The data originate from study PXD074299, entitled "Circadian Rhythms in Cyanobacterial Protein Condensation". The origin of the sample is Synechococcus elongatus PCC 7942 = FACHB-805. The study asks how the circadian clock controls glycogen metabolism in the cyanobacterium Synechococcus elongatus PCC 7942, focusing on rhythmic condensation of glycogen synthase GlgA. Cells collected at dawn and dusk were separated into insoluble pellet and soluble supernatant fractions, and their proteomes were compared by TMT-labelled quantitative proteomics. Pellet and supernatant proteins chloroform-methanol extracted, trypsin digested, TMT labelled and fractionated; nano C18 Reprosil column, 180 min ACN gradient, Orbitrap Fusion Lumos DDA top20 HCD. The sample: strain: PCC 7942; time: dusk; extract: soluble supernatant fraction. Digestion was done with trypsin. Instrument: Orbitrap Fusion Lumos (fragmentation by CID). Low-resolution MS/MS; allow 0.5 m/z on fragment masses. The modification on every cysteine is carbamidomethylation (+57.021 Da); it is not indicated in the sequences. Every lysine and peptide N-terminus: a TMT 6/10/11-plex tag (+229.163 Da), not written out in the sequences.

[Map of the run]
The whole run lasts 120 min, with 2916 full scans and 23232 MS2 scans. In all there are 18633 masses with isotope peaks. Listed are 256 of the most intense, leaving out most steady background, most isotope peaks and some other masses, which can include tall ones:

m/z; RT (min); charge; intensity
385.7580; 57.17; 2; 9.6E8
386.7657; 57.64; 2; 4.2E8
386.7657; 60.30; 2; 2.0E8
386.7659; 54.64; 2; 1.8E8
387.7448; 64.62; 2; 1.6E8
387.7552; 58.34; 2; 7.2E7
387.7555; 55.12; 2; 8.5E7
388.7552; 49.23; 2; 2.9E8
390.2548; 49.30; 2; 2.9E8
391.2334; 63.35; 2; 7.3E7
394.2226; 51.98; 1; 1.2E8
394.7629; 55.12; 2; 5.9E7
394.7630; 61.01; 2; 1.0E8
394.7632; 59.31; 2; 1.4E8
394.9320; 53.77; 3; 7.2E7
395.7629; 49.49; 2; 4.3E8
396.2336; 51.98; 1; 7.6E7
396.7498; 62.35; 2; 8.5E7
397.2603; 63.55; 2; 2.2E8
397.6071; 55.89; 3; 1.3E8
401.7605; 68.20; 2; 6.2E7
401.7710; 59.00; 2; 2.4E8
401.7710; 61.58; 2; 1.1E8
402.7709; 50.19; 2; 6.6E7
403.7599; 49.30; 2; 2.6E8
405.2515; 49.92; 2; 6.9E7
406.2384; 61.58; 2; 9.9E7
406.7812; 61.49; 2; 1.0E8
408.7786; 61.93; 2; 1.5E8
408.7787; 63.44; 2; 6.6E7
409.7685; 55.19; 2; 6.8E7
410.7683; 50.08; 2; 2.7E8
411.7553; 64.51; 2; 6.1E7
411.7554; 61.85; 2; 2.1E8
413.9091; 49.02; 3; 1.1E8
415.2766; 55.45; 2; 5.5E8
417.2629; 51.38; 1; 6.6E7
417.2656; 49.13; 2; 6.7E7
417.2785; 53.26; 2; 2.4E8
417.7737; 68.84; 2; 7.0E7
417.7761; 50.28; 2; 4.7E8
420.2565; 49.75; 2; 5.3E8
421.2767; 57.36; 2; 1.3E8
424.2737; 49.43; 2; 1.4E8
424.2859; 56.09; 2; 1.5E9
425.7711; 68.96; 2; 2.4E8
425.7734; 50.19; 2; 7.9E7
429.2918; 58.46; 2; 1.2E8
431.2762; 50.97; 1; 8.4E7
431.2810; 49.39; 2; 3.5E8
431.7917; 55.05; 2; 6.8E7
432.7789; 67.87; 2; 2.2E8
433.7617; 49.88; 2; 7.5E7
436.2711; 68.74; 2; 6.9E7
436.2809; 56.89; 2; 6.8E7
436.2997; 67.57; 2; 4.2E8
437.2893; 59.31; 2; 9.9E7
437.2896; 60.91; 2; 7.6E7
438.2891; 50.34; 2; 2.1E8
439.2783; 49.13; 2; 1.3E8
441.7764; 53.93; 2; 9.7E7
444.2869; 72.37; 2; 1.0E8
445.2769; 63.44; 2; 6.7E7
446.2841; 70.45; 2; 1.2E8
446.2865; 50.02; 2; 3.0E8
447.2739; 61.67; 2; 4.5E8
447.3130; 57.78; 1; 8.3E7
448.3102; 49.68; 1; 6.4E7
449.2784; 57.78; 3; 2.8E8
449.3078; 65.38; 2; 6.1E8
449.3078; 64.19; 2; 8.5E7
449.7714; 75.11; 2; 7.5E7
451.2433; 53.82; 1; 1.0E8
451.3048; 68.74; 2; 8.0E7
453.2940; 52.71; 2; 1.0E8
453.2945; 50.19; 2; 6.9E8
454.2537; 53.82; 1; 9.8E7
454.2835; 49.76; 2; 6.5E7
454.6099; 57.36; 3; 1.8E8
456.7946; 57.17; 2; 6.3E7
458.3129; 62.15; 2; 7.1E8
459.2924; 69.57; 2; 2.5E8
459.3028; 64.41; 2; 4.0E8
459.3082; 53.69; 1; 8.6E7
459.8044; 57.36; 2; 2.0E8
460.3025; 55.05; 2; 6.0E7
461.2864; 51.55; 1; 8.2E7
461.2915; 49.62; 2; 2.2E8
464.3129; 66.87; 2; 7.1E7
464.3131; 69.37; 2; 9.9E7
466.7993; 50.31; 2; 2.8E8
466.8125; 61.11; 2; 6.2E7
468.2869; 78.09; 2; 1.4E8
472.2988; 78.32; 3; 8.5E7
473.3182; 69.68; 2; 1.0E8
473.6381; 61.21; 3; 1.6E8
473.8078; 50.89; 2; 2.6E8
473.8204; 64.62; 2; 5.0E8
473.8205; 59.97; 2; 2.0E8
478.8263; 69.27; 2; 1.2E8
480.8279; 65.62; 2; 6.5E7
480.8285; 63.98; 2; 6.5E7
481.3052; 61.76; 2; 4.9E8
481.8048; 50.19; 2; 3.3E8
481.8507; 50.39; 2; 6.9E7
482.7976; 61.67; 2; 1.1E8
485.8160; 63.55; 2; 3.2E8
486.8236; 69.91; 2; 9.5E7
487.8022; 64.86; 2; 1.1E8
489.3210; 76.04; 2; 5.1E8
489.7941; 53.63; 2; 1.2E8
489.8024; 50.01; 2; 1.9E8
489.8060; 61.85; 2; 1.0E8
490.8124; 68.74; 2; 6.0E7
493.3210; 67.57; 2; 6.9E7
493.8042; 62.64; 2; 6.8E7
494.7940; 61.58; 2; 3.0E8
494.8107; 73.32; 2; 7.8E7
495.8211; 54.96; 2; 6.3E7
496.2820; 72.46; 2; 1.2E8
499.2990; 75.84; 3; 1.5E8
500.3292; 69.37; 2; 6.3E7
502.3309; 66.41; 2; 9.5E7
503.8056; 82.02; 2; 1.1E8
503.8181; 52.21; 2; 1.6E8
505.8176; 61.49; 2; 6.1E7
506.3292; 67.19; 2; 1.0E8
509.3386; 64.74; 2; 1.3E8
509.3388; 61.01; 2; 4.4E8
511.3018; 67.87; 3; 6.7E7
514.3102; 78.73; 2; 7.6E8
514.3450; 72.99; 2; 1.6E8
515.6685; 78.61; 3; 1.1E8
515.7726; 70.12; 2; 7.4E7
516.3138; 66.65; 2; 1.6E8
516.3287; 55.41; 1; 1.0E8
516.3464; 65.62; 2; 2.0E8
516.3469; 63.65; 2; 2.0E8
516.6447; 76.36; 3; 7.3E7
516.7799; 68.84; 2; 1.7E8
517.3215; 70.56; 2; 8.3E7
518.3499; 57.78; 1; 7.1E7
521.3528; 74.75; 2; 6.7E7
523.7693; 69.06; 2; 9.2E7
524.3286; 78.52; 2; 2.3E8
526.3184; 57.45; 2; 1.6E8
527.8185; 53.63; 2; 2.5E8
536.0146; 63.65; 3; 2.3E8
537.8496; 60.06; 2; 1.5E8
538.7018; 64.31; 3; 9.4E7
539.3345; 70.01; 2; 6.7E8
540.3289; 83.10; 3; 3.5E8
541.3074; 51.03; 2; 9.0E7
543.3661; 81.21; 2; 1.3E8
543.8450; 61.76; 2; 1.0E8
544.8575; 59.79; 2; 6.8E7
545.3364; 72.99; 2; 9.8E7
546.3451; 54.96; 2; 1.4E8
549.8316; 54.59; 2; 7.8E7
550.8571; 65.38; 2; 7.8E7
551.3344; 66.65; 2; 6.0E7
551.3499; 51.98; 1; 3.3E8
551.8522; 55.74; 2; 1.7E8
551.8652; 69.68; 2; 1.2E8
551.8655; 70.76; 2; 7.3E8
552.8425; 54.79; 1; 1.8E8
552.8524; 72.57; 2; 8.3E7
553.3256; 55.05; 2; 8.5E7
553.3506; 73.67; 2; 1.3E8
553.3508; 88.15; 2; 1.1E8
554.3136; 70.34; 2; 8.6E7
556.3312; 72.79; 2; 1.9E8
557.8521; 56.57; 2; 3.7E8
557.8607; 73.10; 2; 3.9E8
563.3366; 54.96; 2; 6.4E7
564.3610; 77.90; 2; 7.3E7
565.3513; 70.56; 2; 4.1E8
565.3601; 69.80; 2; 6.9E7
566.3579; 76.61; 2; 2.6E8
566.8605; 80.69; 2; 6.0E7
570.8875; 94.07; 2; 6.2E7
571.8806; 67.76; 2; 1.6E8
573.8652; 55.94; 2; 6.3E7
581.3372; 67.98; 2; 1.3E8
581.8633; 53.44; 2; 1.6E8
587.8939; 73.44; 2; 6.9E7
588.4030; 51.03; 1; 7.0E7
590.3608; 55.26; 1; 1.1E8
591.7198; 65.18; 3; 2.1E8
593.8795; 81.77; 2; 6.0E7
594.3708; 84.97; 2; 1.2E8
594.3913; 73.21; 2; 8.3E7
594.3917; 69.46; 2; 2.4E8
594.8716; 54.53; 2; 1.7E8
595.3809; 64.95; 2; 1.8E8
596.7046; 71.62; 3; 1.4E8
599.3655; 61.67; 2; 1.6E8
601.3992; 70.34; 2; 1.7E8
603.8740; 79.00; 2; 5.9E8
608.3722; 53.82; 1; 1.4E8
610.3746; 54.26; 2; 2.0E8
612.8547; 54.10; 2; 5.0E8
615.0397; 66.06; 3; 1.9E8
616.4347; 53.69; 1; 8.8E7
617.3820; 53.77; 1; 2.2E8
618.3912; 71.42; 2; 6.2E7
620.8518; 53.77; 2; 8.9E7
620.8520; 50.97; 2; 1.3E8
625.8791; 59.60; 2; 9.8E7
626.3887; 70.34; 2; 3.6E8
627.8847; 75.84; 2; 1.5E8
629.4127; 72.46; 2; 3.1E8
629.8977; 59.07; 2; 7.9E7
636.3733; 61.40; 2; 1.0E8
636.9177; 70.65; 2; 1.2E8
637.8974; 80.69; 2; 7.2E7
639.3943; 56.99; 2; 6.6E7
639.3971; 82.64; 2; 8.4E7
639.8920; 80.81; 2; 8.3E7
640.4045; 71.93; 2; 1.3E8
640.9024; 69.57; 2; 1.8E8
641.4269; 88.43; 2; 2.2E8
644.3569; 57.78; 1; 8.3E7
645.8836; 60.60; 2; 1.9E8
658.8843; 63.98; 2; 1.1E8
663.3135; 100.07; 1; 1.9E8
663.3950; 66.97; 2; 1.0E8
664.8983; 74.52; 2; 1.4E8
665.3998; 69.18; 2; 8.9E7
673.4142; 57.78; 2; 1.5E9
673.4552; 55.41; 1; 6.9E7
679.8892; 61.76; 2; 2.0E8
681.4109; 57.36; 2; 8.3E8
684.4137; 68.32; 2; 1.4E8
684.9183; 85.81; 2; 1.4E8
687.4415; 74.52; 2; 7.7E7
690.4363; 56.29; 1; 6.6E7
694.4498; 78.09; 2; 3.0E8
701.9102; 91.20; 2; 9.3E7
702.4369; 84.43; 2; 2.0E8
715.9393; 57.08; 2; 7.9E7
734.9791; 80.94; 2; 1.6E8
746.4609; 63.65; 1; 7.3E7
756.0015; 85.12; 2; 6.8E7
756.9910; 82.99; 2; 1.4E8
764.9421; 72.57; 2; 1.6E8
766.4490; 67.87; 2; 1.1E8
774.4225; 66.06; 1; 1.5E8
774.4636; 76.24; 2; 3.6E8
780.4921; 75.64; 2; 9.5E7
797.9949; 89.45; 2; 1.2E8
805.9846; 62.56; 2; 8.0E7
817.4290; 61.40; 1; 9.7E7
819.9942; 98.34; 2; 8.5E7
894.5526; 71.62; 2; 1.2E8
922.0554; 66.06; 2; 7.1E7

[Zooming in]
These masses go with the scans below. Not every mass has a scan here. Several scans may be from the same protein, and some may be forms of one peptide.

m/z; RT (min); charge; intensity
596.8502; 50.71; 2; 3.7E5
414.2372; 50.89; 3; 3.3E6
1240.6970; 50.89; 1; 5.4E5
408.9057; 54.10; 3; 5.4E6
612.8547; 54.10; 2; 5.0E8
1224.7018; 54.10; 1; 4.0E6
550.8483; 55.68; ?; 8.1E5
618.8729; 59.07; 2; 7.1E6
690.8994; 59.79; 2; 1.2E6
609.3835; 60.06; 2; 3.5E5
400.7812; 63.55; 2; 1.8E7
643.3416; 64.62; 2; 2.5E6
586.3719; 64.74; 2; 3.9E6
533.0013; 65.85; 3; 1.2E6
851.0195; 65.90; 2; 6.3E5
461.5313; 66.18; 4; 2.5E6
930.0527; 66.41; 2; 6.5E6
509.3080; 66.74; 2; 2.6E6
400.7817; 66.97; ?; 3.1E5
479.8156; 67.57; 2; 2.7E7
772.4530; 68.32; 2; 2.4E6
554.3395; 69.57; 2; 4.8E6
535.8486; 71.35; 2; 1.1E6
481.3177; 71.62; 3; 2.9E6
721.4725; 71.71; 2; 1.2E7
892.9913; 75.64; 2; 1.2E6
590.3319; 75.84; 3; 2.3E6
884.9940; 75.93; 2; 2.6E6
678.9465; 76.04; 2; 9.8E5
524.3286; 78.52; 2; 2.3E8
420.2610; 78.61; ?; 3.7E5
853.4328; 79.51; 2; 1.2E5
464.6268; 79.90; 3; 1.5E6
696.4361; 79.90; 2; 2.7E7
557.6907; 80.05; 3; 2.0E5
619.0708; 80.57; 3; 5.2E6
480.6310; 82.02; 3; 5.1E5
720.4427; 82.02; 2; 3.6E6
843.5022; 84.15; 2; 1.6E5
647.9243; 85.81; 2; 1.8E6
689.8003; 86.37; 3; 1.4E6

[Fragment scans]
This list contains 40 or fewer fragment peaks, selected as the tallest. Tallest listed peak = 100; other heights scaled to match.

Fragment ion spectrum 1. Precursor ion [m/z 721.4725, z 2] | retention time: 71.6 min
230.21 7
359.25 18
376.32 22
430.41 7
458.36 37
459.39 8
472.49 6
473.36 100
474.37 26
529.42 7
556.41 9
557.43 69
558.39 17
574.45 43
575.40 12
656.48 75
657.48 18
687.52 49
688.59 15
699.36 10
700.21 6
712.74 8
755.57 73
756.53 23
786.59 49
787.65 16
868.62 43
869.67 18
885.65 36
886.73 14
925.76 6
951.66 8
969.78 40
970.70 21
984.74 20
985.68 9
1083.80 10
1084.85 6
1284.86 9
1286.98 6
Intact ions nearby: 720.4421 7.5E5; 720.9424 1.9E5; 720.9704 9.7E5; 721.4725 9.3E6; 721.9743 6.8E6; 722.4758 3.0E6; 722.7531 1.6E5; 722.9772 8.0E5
Call: EVVVVITPK
Match confidence: firm, 99%
Not ruled out: none close
Source protein: General secretion pathway protein D (Synpcc7942_2450, Q31KD9)
What each peak is: 376.32 y1, 473.36 y2, 574.45 y3, 687.52 y4, 786.59 y5, 885.65 y6, 984.74 y7, 1083.80 y8, 359.25 b1, 458.36 b2, 557.43 b3, 656.48 b4, 755.57 b5, 868.62 b6, 969.78 b7, 556.41 y3-H2O, 951.66 b7-H2O, 430.41 a2, 529.42 a3, 712.74 p-H2O²⁺, 459.39 b2+i, 474.37 y2+i, 558.39 b3+i, 575.40 y3+i, 657.48 b4+i, 688.59 y4+i, 756.53 b5+i, 787.65 y5+i, 869.67 b6+i, 886.73 y6+i, 970.70 b7+i, 985.68 y7+i, 1084.85 y8+i

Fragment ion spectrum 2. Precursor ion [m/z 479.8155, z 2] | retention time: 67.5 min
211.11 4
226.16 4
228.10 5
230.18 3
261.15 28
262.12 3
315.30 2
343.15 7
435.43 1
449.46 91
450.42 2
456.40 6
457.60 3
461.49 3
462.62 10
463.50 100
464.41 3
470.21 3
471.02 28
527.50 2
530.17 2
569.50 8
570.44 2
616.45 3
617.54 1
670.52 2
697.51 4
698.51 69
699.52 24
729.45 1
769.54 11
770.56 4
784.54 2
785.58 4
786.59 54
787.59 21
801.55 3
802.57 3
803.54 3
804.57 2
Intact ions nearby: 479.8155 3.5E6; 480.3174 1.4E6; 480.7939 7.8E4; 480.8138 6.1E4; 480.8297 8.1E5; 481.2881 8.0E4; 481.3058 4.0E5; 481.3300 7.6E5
Call: IIAGLSR
Match confidence: tentative, 45%
Not ruled out: LLAGLSR, tentative, 45%
Mass alone cannot separate the I and L versions.
Source protein: DNA processing protein DprA, putative (Synpcc7942_0703, Q31QD4)
What each peak is, assuming the first: 616.45 y6, 343.15 b1, 456.40 b2, 527.50 b3, 697.51 b5, 784.54 b6, 315.30 a1, 471.02 p-H2O²⁺, 617.54 y6+i

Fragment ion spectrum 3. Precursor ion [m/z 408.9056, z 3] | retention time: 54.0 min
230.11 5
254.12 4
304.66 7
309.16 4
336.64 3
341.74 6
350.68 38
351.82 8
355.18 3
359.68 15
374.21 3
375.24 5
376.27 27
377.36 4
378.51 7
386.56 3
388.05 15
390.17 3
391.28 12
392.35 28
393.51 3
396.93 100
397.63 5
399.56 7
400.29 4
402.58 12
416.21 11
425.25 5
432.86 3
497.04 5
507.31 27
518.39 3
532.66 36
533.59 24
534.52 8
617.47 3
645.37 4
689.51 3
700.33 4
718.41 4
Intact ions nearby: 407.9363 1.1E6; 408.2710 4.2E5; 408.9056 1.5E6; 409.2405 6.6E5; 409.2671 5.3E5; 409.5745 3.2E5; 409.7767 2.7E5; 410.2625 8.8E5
Call: ASQTTMK
Match confidence: firm, 99%
Not ruled out: none close
Source protein: Glyceraldehyde-3-phosphate dehydrogenase (gap2, Q9R6W2)
What each peak is: 376.27 y1, 507.31 y2, 355.18 y4²⁺, 388.05 b2, 617.47 b4, 718.41 b5, 359.68 b5²⁺, 350.68 b5-H2O²⁺, 416.21 b6-H2O²⁺, 377.36 y1+i

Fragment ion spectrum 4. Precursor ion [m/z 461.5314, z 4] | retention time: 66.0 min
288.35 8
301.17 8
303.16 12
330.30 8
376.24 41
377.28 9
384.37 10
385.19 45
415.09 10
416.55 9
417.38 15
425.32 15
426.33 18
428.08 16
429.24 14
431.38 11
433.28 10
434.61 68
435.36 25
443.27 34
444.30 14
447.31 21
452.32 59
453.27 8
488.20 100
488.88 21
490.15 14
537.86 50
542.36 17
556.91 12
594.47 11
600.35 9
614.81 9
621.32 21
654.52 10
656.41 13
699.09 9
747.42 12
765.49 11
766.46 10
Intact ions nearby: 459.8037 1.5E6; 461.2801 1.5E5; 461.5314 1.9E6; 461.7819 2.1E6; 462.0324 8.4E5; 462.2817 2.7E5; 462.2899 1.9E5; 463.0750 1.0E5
Call: AAAVNIVPTTTGAAK
Match confidence: firm, 99%
Not ruled out: none close
Source protein: Glyceraldehyde-3-phosphate dehydrogenase (gap2, Q9R6W2)
What each peak is: 376.24 y1, 447.31 y2, 288.35 y4²⁺, 488.20 y8²⁺, 537.86 y9²⁺, 594.47 y10²⁺, 301.17 b1, 443.27 b3, 542.36 b4, 656.41 b5, 385.19 b6²⁺, 434.61 b7²⁺, 699.09 b13²⁺, 654.52 b12-H2O²⁺, 377.28 y1+i

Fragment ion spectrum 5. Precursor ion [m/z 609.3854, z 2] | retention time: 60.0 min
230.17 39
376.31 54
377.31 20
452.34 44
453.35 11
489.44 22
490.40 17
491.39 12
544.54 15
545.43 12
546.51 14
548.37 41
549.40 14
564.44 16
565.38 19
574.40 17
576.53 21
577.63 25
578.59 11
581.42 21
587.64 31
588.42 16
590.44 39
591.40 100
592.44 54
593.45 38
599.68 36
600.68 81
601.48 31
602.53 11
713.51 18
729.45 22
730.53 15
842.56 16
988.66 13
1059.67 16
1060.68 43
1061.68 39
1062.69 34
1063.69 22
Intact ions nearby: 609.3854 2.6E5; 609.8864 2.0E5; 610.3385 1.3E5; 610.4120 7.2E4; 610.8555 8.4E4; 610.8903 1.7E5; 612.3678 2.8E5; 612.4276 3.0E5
Call: SGNGAILK
Match confidence: firm, 99%
Not ruled out: none close
Source protein: Gamma-glutamyl phosphate reductase (proA, Q31KX4)
What each peak is: 376.31 y1, 489.44 y2, 729.45 b6, 842.56 b7, 713.51 y5-NH3, 600.68 p-H2O²⁺

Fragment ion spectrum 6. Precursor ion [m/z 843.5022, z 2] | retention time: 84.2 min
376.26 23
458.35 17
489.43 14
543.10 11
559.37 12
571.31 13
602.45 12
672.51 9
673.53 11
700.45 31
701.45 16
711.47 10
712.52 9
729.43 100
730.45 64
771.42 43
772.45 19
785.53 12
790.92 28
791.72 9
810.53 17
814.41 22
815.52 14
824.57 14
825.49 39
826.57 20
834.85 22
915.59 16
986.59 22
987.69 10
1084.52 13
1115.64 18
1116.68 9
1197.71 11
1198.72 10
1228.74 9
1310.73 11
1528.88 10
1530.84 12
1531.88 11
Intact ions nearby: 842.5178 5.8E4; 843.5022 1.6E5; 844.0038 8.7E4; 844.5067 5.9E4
Call: PMLEAAGNALLK
Match confidence: firm, 99%
Not ruled out: none close
Source protein: DUF1997 domain-containing protein (Synpcc7942_0880, Q31PV9)
What each peak is: 376.26 y1, 489.43 y2, 602.45 y3, 673.53 y4, 915.59 y7, 986.59 y8, 1115.64 y9, 1228.74 y10, 458.35 b2, 571.31 b3, 700.45 b4, 771.42 b5, 1084.52 b9, 1197.71 b10, 1310.73 b11, 814.41 a6, 701.45 b4+i, 772.45 b5+i, 987.69 y8+i, 1116.68 y9+i, 1198.72 b10+i

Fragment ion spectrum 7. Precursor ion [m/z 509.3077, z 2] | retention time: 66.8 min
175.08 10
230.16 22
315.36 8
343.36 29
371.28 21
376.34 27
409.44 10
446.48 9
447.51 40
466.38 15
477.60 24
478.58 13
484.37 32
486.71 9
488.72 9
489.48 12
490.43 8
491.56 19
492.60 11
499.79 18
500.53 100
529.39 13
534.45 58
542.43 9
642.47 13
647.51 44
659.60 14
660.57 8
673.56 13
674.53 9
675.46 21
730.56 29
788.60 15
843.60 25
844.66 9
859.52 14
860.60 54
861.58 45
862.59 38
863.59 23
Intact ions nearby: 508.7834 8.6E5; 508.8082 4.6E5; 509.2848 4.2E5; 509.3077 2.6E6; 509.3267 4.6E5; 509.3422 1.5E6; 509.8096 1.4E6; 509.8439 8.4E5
Call: LQAMGIR
Match confidence: tentative, 60%
Not ruled out: none close
Source protein: TPR repeat-containing protein Synpcc7942_0270 (Synpcc7942_0270, P42460), if the peptide is right
What each peak is: 175.08 y1, 675.46 y6, 343.36 b1, 542.43 b3, 673.56 b4, 730.56 b5, 843.60 b6, 529.39 y5-H2O, 315.36 a1, 500.53 p-H2O²⁺, 844.66 b6+i

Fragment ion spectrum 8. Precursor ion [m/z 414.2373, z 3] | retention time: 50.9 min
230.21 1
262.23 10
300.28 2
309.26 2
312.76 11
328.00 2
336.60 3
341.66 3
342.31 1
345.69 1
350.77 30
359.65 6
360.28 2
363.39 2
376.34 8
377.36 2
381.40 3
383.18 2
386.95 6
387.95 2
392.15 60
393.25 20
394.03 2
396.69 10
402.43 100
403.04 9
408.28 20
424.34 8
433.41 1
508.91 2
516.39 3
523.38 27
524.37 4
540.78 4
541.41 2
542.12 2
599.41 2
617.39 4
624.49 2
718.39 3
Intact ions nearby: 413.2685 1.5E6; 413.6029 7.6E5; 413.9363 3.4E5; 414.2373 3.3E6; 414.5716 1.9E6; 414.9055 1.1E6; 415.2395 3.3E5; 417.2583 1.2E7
Against scan 3, the neutral mass is about 16.00 Da heavier. Recurring here: that scan's b4, b5 and y1. Moved by the same mass, divided by the ion's charge: scan 3's y2 to 523.38, y4²⁺ to 363.39.
Call: ASQTTM(+15.99)K
Match confidence: firm, 99%
Not ruled out: none close
Source protein: Glyceraldehyde-3-phosphate dehydrogenase (gap2, Q9R6W2)
What each peak is: 376.34 y1, 523.38 y2, 262.23 y2²⁺, 312.76 y3²⁺, 363.39 y4²⁺, 516.39 b3, 617.39 b4, 718.39 b5, 350.77 b5-H2O²⁺, 424.34 b6-H2O²⁺, 408.28 p-H2O³⁺, 377.36 y1+i, 524.37 y2+i

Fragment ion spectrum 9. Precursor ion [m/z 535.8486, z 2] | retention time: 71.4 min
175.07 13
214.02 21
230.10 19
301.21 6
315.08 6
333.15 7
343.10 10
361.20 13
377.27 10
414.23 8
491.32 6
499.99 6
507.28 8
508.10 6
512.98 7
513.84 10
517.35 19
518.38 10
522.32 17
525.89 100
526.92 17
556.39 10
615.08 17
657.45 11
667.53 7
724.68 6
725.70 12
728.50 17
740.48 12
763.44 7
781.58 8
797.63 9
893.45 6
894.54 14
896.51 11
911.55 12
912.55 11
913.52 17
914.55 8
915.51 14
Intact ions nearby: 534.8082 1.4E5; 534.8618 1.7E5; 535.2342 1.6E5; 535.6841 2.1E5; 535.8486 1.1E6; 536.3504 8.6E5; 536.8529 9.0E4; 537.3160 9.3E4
Call: LAAAIAGVR
Match confidence: firm, 99%
Not ruled out: none close
Source protein: Gamma-glutamyl phosphate reductase (proA, Q31KX4)
What each peak is: 175.07 y1, 657.45 y7, 728.50 y8, 343.10 b1, 414.23 b2, 556.39 b4, 740.48 b6, 797.63 b7, 896.51 b8, 315.08 a1

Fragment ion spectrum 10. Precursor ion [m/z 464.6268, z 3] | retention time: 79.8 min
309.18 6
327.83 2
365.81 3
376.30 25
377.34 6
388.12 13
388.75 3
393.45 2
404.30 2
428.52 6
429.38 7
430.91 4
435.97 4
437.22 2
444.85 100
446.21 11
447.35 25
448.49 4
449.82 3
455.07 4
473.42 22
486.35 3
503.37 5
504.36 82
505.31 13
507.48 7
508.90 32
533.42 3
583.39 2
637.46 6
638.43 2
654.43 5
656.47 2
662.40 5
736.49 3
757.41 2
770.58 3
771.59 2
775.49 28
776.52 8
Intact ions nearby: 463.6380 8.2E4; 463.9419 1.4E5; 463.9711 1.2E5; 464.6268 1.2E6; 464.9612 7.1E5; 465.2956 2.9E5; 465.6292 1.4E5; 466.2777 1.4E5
Call: FGVELIGAK
Match confidence: firm, 99%
Not ruled out: none close
Source protein: Carbamoyl phosphate synthase large chain (carB, Q31QC6)
What each peak is: 376.30 y1, 447.35 y2, 504.36 y3, 365.81 y5²⁺, 533.42 b3, 662.40 b4, 775.49 b5, 388.12 b5²⁺, 444.85 b6²⁺, 473.42 b7²⁺, 429.38 y2-H2O, 486.35 y3-H2O, 448.49 y2+i, 776.52 b5+i

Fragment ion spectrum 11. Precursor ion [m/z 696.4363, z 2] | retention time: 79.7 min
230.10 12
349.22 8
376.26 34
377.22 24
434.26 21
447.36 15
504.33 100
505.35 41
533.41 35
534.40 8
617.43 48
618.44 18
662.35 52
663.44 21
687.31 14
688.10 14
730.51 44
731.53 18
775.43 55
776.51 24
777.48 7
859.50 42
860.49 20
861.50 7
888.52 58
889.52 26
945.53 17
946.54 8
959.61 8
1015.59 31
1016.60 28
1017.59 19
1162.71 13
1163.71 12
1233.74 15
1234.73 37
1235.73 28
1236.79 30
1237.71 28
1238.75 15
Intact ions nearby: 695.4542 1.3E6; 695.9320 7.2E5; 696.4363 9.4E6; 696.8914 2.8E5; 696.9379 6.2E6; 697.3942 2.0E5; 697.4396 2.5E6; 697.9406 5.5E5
The same neutral mass as scan 10, in a different charge state and at about the same time. Shared peaks include scan 10's b3, b4, b5, y1, y2 and y3.
Call: FGVELIGAK
Match confidence: firm, 99%
Not ruled out: none close
Source protein: Carbamoyl phosphate synthase large chain (carB, Q31QC6)
What each peak is: 376.26 y1, 447.36 y2, 504.33 y3, 617.43 y4, 730.51 y5, 859.50 y6, 1015.59 y8, 377.22 b1, 434.26 b2, 533.41 b3, 662.35 b4, 775.43 b5, 888.52 b6, 945.53 b7, 1016.60 b8, 349.22 a1, 687.31 p-H2O²⁺, 534.40 b3+i, 618.44 y4+i, 663.44 b4+i, 731.53 y5+i, 776.51 b5+i, 860.49 y6+i, 889.52 b6+i, 946.54 b7+i, 1017.59 b8+i

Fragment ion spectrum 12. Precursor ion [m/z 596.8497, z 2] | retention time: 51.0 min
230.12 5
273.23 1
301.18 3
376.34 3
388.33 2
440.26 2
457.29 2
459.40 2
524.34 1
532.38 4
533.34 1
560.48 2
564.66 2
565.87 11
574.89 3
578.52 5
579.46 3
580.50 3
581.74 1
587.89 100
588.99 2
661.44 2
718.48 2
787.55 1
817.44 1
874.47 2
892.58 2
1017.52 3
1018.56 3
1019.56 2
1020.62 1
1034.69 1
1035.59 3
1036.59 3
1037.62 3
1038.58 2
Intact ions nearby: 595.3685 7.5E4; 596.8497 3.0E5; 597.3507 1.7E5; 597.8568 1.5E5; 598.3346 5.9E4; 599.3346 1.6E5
Call: no confident match

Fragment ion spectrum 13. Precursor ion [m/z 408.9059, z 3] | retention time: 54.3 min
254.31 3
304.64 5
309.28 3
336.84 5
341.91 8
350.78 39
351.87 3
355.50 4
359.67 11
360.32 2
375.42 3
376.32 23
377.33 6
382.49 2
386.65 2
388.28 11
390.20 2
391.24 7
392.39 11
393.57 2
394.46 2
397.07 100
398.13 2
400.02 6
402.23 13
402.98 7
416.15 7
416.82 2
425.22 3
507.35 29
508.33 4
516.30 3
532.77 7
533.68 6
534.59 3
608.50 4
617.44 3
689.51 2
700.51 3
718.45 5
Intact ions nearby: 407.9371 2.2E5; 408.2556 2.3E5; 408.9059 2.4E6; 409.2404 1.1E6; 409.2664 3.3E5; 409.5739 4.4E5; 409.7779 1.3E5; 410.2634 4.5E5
The same precursor as scan 3 and at about the same time. Shared peaks include scan 3's b2, b4, b5, b5²⁺, y1 and y2.
Call: ASQTTMK
Match confidence: firm, 99%
Not ruled out: none close
Source protein: Glyceraldehyde-3-phosphate dehydrogenase (gap2, Q9R6W2)
What each peak is: 376.32 y1, 507.35 y2, 608.50 y3, 388.28 b2, 516.30 b3, 617.44 b4, 718.45 b5, 359.67 b5²⁺, 425.22 b6²⁺, 350.78 b5-H2O²⁺, 360.32 a2, 377.33 y1+i, 508.33 y2+i

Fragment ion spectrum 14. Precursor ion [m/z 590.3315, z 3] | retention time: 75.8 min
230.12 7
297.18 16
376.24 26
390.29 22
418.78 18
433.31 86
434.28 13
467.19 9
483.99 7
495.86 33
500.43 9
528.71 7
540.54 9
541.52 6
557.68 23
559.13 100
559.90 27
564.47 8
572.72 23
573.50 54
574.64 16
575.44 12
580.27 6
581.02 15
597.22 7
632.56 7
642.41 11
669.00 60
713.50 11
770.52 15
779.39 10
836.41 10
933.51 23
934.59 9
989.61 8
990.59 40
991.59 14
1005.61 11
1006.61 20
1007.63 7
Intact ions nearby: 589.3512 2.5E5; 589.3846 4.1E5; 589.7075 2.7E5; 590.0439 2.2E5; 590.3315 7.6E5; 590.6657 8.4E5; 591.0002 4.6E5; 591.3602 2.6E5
Call: TIVVAGYGWCGK
Match confidence: firm, 99%
Not ruled out: none close
Source protein: Adenosylhomocysteinase (ahcY, Q31QL9)
What each peak is: 376.24 y1, 433.31 y2, 297.18 y3²⁺, 779.39 y4, 390.29 y4²⁺, 836.41 y5, 418.78 y5²⁺, 500.43 y6²⁺, 528.71 y7²⁺, 564.47 y8²⁺, 642.41 b4, 713.50 b5, 770.52 b6, 933.51 b7, 467.19 b7²⁺, 990.59 b8, 495.86 b8²⁺, 669.00 b10²⁺, 434.28 y2+i, 934.59 b7+i, 991.59 b8+i

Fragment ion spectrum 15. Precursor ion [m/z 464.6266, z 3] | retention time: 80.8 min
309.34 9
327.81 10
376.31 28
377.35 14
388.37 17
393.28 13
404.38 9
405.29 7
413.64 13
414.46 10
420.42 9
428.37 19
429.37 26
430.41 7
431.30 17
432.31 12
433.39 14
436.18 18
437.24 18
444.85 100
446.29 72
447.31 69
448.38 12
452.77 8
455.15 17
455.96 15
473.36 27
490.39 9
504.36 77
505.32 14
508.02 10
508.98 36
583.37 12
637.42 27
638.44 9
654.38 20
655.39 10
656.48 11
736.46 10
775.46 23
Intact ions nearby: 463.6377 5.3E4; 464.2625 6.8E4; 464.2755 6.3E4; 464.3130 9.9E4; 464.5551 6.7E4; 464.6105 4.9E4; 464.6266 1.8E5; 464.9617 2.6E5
Same neutral mass as scan 11, at another charge. The peaks in common include scan 11's b5, y1, y2 and y3.
Call: FGVELIGAK
Match confidence: firm, 99%
Not ruled out: none close
Source protein: Carbamoyl phosphate synthase large chain (carB, Q31QC6)
What each peak is: 376.31 y1, 447.31 y2, 504.36 y3, 309.34 y4²⁺, 775.46 b5, 388.37 b5²⁺, 444.85 b6²⁺, 473.36 b7²⁺, 508.98 b8²⁺, 429.37 y2-H2O, 448.38 y2+i

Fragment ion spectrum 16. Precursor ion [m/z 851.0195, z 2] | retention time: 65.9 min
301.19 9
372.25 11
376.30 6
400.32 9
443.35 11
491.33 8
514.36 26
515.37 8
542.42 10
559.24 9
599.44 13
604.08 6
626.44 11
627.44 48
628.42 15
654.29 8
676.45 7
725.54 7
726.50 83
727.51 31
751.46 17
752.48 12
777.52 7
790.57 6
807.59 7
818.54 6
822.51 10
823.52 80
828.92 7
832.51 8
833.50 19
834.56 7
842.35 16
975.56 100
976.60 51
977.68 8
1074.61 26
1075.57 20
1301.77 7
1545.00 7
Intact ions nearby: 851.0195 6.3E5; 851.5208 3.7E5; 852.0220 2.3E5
Against scan 4, the neutral mass is about 142.07 Da lighter. Shared peaks include scan 4's b1 and y1. Moved by the same mass: scan 4's b4 to 400.32 (b2 here), b5 to 514.36 (b3 here).
Call: AVNIVPTTTGAAK
Match confidence: firm, 99%
Not ruled out: none close
Source protein: Glyceraldehyde-3-phosphate dehydrogenase (gap2, Q9R6W2)
What each peak is: 376.30 y1, 676.45 y5, 777.52 y6, 975.56 y8, 1074.61 y9, 1301.77 y11, 301.19 b1, 400.32 b2, 514.36 b3, 627.44 b4, 726.50 b5, 823.52 b6, 372.25 a2, 599.44 a4, 842.35 p-H2O²⁺, 515.37 b3+i, 628.42 b4+i, 727.51 b5+i, 976.60 y8+i, 1075.57 y9+i

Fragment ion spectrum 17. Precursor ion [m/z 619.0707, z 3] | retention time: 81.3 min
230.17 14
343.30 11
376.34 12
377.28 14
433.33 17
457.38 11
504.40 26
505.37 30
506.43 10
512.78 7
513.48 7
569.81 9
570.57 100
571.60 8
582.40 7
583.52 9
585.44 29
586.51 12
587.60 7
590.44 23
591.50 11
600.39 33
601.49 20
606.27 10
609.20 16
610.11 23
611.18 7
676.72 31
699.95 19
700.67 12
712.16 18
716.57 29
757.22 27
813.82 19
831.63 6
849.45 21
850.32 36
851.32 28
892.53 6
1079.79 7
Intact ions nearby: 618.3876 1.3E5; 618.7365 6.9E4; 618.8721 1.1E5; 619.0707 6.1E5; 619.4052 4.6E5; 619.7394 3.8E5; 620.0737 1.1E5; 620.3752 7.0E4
Call: LNPLKDVLAGK
Match confidence: firm, 99%
Not ruled out: none close
Source protein: Amidophosphoribosyltransferase (purF, Q55038)
What each peak is: 376.34 y1, 433.33 y2, 504.40 y3, 716.57 y5, 831.63 y6, 699.95 y9²⁺, 757.22 y10²⁺, 505.37 y10³⁺, 343.30 b1, 457.38 b2, 512.78 b5²⁺, 570.57 b6²⁺, 676.72 b8²⁺, 712.16 b9²⁺, 600.39 y4-NH3

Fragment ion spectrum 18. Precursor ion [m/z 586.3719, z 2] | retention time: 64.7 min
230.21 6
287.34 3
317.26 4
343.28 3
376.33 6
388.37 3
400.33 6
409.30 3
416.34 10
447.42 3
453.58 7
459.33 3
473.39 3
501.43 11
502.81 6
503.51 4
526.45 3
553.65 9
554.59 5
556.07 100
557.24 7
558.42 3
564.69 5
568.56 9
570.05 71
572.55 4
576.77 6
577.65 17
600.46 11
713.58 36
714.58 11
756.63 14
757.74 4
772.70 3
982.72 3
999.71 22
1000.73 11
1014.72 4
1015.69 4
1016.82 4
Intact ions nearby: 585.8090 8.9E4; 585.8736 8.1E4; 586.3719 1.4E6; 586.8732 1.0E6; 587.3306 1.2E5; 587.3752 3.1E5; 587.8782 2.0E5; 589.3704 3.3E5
Call: unknown

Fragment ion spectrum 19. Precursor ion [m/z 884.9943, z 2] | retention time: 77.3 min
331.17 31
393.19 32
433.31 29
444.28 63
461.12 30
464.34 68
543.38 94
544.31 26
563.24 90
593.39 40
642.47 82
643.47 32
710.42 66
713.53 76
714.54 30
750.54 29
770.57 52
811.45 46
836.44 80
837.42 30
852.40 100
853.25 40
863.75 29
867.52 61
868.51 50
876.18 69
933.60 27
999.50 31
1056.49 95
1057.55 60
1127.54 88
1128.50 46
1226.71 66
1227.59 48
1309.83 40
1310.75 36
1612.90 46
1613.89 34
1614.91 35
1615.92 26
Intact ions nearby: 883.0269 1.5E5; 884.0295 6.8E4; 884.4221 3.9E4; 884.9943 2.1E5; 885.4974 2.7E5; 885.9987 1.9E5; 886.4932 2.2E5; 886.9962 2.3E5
The same neutral mass as scan 14, in a different charge state, but 2 min later. Shared peaks include scan 14's b4, b5, b6, b7, y2 and y5.
Call: TIVVAGYGWCGK
Match confidence: firm, 99%
Not ruled out: none close
Source protein: Adenosylhomocysteinase (ahcY, Q31QL9)
What each peak is: 433.31 y2, 593.39 y3, 836.44 y5, 999.50 y6, 1056.49 y7, 1127.54 y8, 1226.71 y9, 331.17 b1, 444.28 b2, 543.38 b3, 642.47 b4, 713.53 b5, 770.57 b6, 933.60 b7, 876.18 p-H2O²⁺, 544.31 b3+i, 643.47 b4+i, 714.54 b5+i, 837.42 y5+i, 1057.55 y7+i, 1128.50 y8+i, 1227.59 y9+i

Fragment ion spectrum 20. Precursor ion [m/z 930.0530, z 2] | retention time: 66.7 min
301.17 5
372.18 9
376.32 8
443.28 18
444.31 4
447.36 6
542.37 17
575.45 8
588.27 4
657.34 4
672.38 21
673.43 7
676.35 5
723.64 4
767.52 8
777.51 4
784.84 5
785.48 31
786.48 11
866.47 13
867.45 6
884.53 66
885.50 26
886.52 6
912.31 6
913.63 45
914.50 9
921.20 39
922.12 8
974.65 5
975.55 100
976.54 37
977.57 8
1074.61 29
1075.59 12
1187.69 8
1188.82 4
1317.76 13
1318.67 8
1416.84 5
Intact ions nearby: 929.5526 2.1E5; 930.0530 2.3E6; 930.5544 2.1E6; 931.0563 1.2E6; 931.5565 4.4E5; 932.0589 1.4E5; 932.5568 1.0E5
Call: not identified

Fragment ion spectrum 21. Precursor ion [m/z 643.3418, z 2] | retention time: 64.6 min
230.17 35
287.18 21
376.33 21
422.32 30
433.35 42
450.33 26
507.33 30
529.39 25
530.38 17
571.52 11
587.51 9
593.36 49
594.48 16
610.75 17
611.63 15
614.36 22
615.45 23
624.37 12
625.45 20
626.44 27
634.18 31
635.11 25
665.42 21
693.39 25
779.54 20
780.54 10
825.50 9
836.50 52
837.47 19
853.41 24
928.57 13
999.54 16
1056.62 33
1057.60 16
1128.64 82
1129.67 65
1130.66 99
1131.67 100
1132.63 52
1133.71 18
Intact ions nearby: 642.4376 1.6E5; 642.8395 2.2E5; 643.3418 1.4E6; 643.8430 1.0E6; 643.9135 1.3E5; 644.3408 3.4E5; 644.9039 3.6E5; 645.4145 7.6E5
Compared with scan 14, this peptide measures about 483.30 Da lighter. Shared peaks include scan 14's y1, y2, y4 and y5. Moved by the same mass: scan 14's b6 to 287.18 (b1 here), b7 to 450.33 (b2 here), b8 to 507.33 (b3 here).
Call: GYGWCGK
Match confidence: firm, 99%
Not ruled out: none close
Source protein: Adenosylhomocysteinase (ahcY, Q31QL9)
What each peak is: 376.33 y1, 433.35 y2, 593.36 y3, 779.54 y4, 836.50 y5, 999.54 y6, 287.18 b1, 450.33 b2, 507.33 b3, 693.39 b4, 853.41 b5, 422.32 a2, 665.42 a4, 634.18 p-H2O²⁺, 594.48 y3+i, 780.54 y4+i, 837.47 y5+i

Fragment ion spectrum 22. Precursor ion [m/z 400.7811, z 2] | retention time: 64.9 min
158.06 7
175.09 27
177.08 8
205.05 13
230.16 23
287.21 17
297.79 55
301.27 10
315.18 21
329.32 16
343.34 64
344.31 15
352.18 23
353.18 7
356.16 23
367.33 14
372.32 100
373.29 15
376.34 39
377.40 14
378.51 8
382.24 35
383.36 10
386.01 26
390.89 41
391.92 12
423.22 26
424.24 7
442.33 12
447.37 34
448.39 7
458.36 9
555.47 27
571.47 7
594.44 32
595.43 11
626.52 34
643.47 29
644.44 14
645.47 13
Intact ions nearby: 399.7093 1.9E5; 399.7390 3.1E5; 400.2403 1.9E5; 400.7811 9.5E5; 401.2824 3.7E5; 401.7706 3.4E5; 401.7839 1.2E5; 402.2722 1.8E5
Call: unknown

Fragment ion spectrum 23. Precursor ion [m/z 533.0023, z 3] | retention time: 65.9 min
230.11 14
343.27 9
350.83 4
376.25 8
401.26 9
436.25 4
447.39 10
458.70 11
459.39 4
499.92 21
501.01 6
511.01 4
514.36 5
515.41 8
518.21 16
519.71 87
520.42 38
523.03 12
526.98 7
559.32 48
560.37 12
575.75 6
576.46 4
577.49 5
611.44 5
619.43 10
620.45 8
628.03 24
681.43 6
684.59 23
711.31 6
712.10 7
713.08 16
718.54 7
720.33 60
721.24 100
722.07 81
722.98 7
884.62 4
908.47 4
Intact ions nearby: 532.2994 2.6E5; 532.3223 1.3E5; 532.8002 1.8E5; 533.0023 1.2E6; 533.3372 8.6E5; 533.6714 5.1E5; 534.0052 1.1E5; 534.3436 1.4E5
Call: LTDKFSAK
Match confidence: firm, 99%
Not ruled out: none close
Source protein: Ribosome-recycling factor (frr, Q31QY0)
What each peak is: 376.25 y1, 447.39 y2, 681.43 y4, 519.71 y5²⁺, 577.49 y6²⁺, 628.03 y7²⁺, 343.27 b1, 559.32 b3, 458.70 b4²⁺, 575.75 b6²⁺, 611.44 b7²⁺, 511.01 y5-H2O²⁺, 560.37 b3+i

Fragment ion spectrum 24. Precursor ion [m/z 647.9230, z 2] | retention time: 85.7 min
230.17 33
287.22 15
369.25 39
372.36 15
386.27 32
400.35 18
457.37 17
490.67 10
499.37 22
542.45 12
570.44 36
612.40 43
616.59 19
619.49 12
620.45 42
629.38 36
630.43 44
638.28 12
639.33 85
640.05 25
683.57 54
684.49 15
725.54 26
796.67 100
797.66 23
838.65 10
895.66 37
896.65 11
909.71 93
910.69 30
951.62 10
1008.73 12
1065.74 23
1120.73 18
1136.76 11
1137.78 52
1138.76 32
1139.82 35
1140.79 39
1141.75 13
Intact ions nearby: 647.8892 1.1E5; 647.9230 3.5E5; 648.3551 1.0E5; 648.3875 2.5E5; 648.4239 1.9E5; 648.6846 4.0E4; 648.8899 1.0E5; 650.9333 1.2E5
Call: GLGLLLLPNR
Match confidence: firm, 99%
Not ruled out: none close
Source protein: Uncharacterized protein (Synpcc7942_0104, Q31S33)
What each peak is: 386.27 y3, 499.37 y4, 612.40 y5, 725.54 y6, 838.65 y7, 895.66 y8, 1008.73 y9, 287.22 b1, 400.35 b2, 457.37 b3, 570.44 b4, 683.57 b5, 796.67 b6, 909.71 b7, 1120.73 b9, 369.25 y3-NH3, 372.36 a2, 542.45 a4, 639.33 p-H2O²⁺, 684.49 b5+i, 797.66 b6+i, 896.65 y8+i, 910.69 b7+i

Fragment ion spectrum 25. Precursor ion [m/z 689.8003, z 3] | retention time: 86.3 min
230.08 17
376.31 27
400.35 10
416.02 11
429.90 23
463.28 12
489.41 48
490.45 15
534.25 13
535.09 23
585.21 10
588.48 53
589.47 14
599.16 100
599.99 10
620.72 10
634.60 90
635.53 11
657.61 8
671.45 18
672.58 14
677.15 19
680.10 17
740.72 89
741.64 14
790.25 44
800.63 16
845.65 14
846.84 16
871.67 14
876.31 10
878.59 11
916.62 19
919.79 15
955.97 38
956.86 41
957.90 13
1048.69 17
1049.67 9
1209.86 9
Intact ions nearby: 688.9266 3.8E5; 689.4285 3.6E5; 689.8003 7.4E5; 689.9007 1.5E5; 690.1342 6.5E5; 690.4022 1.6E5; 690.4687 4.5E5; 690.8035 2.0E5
Call: SALKPLQALVVLK
Match confidence: firm, 99%
Not ruled out: none close
Source protein: Asparaginase (Synpcc7942_0166, Q31RX1)
What each peak is: 376.31 y1, 489.41 y2, 588.48 y3, 800.63 y5, 871.67 y6, 1209.86 y9, 876.31 y12²⁺, 429.90 b4²⁺, 535.09 b6²⁺, 599.16 b7²⁺, 634.60 b8²⁺, 740.72 b10²⁺, 790.25 b11²⁺, 846.84 b12²⁺, 490.45 y2+i, 589.47 y3+i

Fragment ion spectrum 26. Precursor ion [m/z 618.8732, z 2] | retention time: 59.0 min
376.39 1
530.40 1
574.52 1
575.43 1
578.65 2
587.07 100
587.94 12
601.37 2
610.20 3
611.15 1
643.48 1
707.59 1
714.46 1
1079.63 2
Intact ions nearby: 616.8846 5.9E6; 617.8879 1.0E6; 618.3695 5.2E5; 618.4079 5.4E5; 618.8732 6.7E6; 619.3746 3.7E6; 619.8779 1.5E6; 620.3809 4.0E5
Call: SNVALM(+15.99)K
Match confidence: good, 90%
Not ruled out: none close
Source protein: Aconitate hydratase B (Synpcc7942_0903, Q31PT6)
What each peak is: 376.39 y1, 530.40 b3, 601.37 b4, 714.46 b5, 610.20 p-H2O²⁺

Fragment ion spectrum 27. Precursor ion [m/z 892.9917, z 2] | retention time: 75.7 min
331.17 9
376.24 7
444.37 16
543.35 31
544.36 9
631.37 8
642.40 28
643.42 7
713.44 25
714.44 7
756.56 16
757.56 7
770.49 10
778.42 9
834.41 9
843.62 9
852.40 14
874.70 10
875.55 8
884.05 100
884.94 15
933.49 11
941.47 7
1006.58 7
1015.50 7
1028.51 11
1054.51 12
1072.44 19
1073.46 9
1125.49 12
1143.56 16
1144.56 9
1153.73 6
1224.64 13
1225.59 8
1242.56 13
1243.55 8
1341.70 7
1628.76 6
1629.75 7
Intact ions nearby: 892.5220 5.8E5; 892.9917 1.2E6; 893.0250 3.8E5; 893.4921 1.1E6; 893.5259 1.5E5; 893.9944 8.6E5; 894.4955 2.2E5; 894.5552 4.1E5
Against scan 19, this peptide measures about 15.99 Da heavier. The peaks in common include that scan's b1, b2, b3, b4, b5, b6 and b7. Moved by the same mass: scan 19's y5 to 852.40, y6 to 1015.50, y7 to 1072.44, y8 to 1143.56, y9 to 1242.56.
Call: TIVVAGYGW(+15.99)CGK
Match confidence: fair, 65%
Not ruled out: none close
Source protein: Adenosylhomocysteinase (ahcY, Q31QL9), if the peptide is right
What each peak is: 376.24 y1, 852.40 y5, 1015.50 y6, 1072.44 y7, 1143.56 y8, 1242.56 y9, 1341.70 y10, 331.17 b1, 444.37 b2, 543.35 b3, 642.40 b4, 713.44 b5, 770.49 b6, 933.49 b7, 778.42 y4-NH3, 834.41 y5-H2O, 1054.51 y7-H2O, 1125.49 y8-H2O, 884.05 p-H2O²⁺, 544.36 b3+i, 643.42 b4+i, 714.44 b5+i, 1073.46 y7+i, 1144.56 y8+i, 1243.55 y9+i

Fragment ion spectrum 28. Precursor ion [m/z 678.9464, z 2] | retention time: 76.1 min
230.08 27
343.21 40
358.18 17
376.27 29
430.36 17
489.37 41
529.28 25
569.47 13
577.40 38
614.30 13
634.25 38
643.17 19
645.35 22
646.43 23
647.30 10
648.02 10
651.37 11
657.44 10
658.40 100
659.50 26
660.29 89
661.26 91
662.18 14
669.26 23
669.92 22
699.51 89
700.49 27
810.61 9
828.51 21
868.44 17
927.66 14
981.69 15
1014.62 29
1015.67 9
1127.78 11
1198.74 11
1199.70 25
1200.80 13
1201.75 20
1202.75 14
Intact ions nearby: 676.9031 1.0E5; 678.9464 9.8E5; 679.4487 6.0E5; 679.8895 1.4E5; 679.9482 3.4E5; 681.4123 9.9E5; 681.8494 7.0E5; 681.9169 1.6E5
Call: LSVEPILK
Match confidence: firm, 99%
Not ruled out: none close
Source protein: Carbamoyl phosphate synthase large chain (carB, Q31QC6)
What each peak is: 376.27 y1, 489.37 y2, 699.51 y4, 828.51 y5, 927.66 y6, 1014.62 y7, 343.21 b1, 430.36 b2, 529.28 b3, 658.40 b4, 868.44 b6, 981.69 b7, 358.18 y1-H2O, 810.61 y5-H2O, 669.92 p-H2O²⁺, 659.50 b4+i, 700.49 y4+i, 1015.67 y7+i

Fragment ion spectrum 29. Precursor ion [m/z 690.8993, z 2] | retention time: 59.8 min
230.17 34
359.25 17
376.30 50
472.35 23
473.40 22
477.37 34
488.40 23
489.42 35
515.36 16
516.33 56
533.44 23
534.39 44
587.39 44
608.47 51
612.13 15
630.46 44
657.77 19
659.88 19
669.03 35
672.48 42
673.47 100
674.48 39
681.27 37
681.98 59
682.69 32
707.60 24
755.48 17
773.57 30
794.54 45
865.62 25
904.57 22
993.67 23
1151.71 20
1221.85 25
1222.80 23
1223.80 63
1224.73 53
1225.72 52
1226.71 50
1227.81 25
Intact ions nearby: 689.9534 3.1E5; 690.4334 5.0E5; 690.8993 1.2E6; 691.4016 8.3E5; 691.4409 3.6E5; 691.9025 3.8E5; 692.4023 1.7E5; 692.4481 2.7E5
Call: GTGAASVMTK
Match confidence: firm, 99%
Not ruled out: none close
Source protein: Glycosyl hydrolase-like 10 domain-containing protein (Synpcc7942_2357, Q31KN2)
What each peak is: 376.30 y1, 477.37 y2, 608.47 y3, 707.60 y4, 794.54 y5, 865.62 y6, 993.67 y8, 516.33 b4, 587.39 b5, 773.57 b7, 904.57 b8, 359.25 y1-NH3, 755.48 b7-H2O, 488.40 a4, 681.98 p-H2O²⁺

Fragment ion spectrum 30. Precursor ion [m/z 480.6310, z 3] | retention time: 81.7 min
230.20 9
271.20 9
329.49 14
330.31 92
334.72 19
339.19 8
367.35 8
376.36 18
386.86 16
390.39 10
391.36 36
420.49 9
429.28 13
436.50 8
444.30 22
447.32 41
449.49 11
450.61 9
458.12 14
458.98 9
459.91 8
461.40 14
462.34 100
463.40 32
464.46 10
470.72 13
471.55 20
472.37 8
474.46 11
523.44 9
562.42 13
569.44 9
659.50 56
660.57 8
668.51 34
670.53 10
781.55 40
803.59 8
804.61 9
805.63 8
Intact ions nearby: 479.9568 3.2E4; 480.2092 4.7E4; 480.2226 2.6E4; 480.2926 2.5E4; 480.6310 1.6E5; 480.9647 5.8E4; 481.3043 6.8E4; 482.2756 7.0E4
Call: NPLNLPWK
Match confidence: firm, 98%
Not ruled out: none close
Source protein: Glyceraldehyde-3-phosphate dehydrogenase (gap2, Q9R6W2)
What each peak is: 376.36 y1, 562.42 y2, 659.50 y3, 330.31 y3²⁺, 386.86 y4²⁺, 668.51 b4, 334.72 b4²⁺, 781.55 b5, 391.36 b5²⁺, 660.57 y3+i

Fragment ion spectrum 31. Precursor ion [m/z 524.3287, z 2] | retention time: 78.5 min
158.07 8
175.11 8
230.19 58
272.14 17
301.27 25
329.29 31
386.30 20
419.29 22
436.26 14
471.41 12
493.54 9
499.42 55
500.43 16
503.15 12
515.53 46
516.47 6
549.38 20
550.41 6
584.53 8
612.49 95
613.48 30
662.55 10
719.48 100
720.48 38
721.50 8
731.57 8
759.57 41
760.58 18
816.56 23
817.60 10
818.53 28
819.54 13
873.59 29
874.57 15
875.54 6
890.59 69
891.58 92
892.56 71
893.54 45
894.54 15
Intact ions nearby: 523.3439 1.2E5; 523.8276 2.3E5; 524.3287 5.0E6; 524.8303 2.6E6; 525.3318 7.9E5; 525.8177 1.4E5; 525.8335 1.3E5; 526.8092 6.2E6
Call: VGLLFGGR
Match confidence: firm, 99%
Not ruled out: none close
Source protein: D-alanine--D-alanine ligase (ddl, Q31KL4)
What each peak is: 175.11 y1, 436.26 y4, 549.38 y5, 662.55 y6, 719.48 y7, 329.29 b1, 386.30 b2, 499.42 b3, 612.49 b4, 759.57 b5, 816.56 b6, 873.59 b7, 158.07 y1-NH3, 272.14 y3-NH3, 419.29 y4-NH3, 301.27 a1, 471.41 a3, 584.53 a4, 731.57 a5, 515.53 p-H2O²⁺, 500.43 b3+i, 550.41 y5+i, 613.48 b4+i, 720.48 y7+i, 760.58 b5+i, 817.60 b6+i, 874.57 b7+i

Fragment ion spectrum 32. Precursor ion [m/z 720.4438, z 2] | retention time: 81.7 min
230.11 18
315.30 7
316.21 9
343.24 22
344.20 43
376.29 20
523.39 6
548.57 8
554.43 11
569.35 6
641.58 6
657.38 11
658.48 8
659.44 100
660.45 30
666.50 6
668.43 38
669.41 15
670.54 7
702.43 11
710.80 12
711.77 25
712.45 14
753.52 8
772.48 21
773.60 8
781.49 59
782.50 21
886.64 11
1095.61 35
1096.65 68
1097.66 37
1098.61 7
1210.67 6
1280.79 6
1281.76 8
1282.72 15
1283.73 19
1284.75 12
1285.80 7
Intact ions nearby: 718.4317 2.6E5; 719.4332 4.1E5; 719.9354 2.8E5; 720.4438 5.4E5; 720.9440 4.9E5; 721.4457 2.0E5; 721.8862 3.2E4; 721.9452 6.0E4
The same neutral mass as scan 30, in a different charge state and at about the same time. The peaks in common include scan 30's b4, b5, y1 and y3.
Call: NPLNLPWK
Match confidence: firm, 99%
Not ruled out: none close
Source protein: Glyceraldehyde-3-phosphate dehydrogenase (gap2, Q9R6W2)
What each peak is: 376.29 y1, 659.44 y3, 772.48 y4, 886.64 y5, 1096.65 y7, 344.20 b1, 554.43 b3, 668.43 b4, 781.49 b5, 316.21 a1, 753.52 a5, 711.77 p-H2O²⁺, 660.45 y3+i, 669.41 b4+i, 773.60 y4+i, 782.50 b5+i, 1097.66 y7+i

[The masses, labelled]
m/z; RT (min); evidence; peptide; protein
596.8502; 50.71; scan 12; unknown; -
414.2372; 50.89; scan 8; ASQTTM(+15.99)K; gap2
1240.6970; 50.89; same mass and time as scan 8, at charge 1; ASQTTM(+15.99)K; gap2
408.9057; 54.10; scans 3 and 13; ASQTTMK; gap2
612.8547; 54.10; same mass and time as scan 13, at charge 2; ASQTTMK; gap2
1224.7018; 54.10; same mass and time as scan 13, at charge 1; ASQTTMK; gap2
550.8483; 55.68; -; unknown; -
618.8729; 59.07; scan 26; SNVALM(+15.99)K; Aconitate hydratase B (Q31PT6)
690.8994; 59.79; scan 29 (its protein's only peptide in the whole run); GTGAASVMTK; Glycosyl hydrolase-like 10 domain-containing protein (Q31KN2) (rests on one peptide)
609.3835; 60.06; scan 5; SGNGAILK; proA
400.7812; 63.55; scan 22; unknown; -
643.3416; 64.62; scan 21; GYGWCGK; ahcY
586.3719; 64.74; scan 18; unknown; -
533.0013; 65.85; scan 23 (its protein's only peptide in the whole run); LTDKFSAK; frr (rests on one peptide)
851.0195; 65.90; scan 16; AVNIVPTTTGAAK; gap2
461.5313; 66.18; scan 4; AAAVNIVPTTTGAAK; gap2
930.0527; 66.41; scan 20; unknown; -
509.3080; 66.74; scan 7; LQAMGIR (uncertain); Synpcc7942_0270, if the peptide is right
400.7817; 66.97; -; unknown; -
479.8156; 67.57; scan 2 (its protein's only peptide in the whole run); IIAGLSR (I or L uncertain); DNA processing protein DprA, putative (Q31QD4) (rests on one peptide)
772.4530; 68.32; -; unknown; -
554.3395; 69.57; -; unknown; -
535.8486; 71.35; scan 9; LAAAIAGVR; proA
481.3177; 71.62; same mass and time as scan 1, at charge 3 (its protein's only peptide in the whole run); EVVVVITPK; General secretion pathway protein D (Q31KD9) (rests on one peptide)
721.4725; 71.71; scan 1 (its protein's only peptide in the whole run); EVVVVITPK; General secretion pathway protein D (Q31KD9) (rests on one peptide)
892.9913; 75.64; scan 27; TIVVAGYGW(+15.99)CGK (uncertain); ahcY, if the peptide is right
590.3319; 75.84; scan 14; TIVVAGYGWCGK; ahcY
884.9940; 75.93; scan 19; TIVVAGYGWCGK; ahcY
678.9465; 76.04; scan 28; LSVEPILK; carB
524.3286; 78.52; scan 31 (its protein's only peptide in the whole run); VGLLFGGR; ddl (rests on one peptide)
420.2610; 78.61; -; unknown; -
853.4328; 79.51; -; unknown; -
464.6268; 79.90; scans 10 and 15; FGVELIGAK; carB
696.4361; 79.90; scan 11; FGVELIGAK; carB
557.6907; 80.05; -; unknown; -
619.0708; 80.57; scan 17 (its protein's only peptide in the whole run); LNPLKDVLAGK; purF (rests on one peptide)
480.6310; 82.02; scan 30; NPLNLPWK; gap2
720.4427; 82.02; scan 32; NPLNLPWK; gap2
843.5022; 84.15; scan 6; PMLEAAGNALLK; DUF1997 domain-containing protein (Q31PV9)
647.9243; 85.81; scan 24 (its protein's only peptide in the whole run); GLGLLLLPNR; Uncharacterized protein (Q31S33) (rests on one peptide)
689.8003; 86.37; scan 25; SALKPLQALVVLK; Asparaginase (Q31RX1)

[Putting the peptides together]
- Scans 3, 4, 8, 13, 16, 30 and 32: 4 peptides of Glyceraldehyde-3-phosphate dehydrogenase (gap2, Q9R6W2). These scans cover residues 81-88, 203-217 and 267-273 of its 339 residues.
- Scans 5 and 9: 2 peptides of Gamma-glutamyl phosphate reductase (proA, Q31KX4). These scans cover residues 79-87 and 142-149 of its 431 residues.
- Scans 10, 11, 15 and 28: 2 peptides of Carbamoyl phosphate synthase large chain (carB, Q31QC6). These scans cover residues 111-119 and 1009-1016 of its 1097 residues.
- Scans 14, 19 and 21: 2 peptides of Adenosylhomocysteinase (ahcY, Q31QL9). These scans cover residues 217-228 of its 426 residues. Scan 27 may belong here too.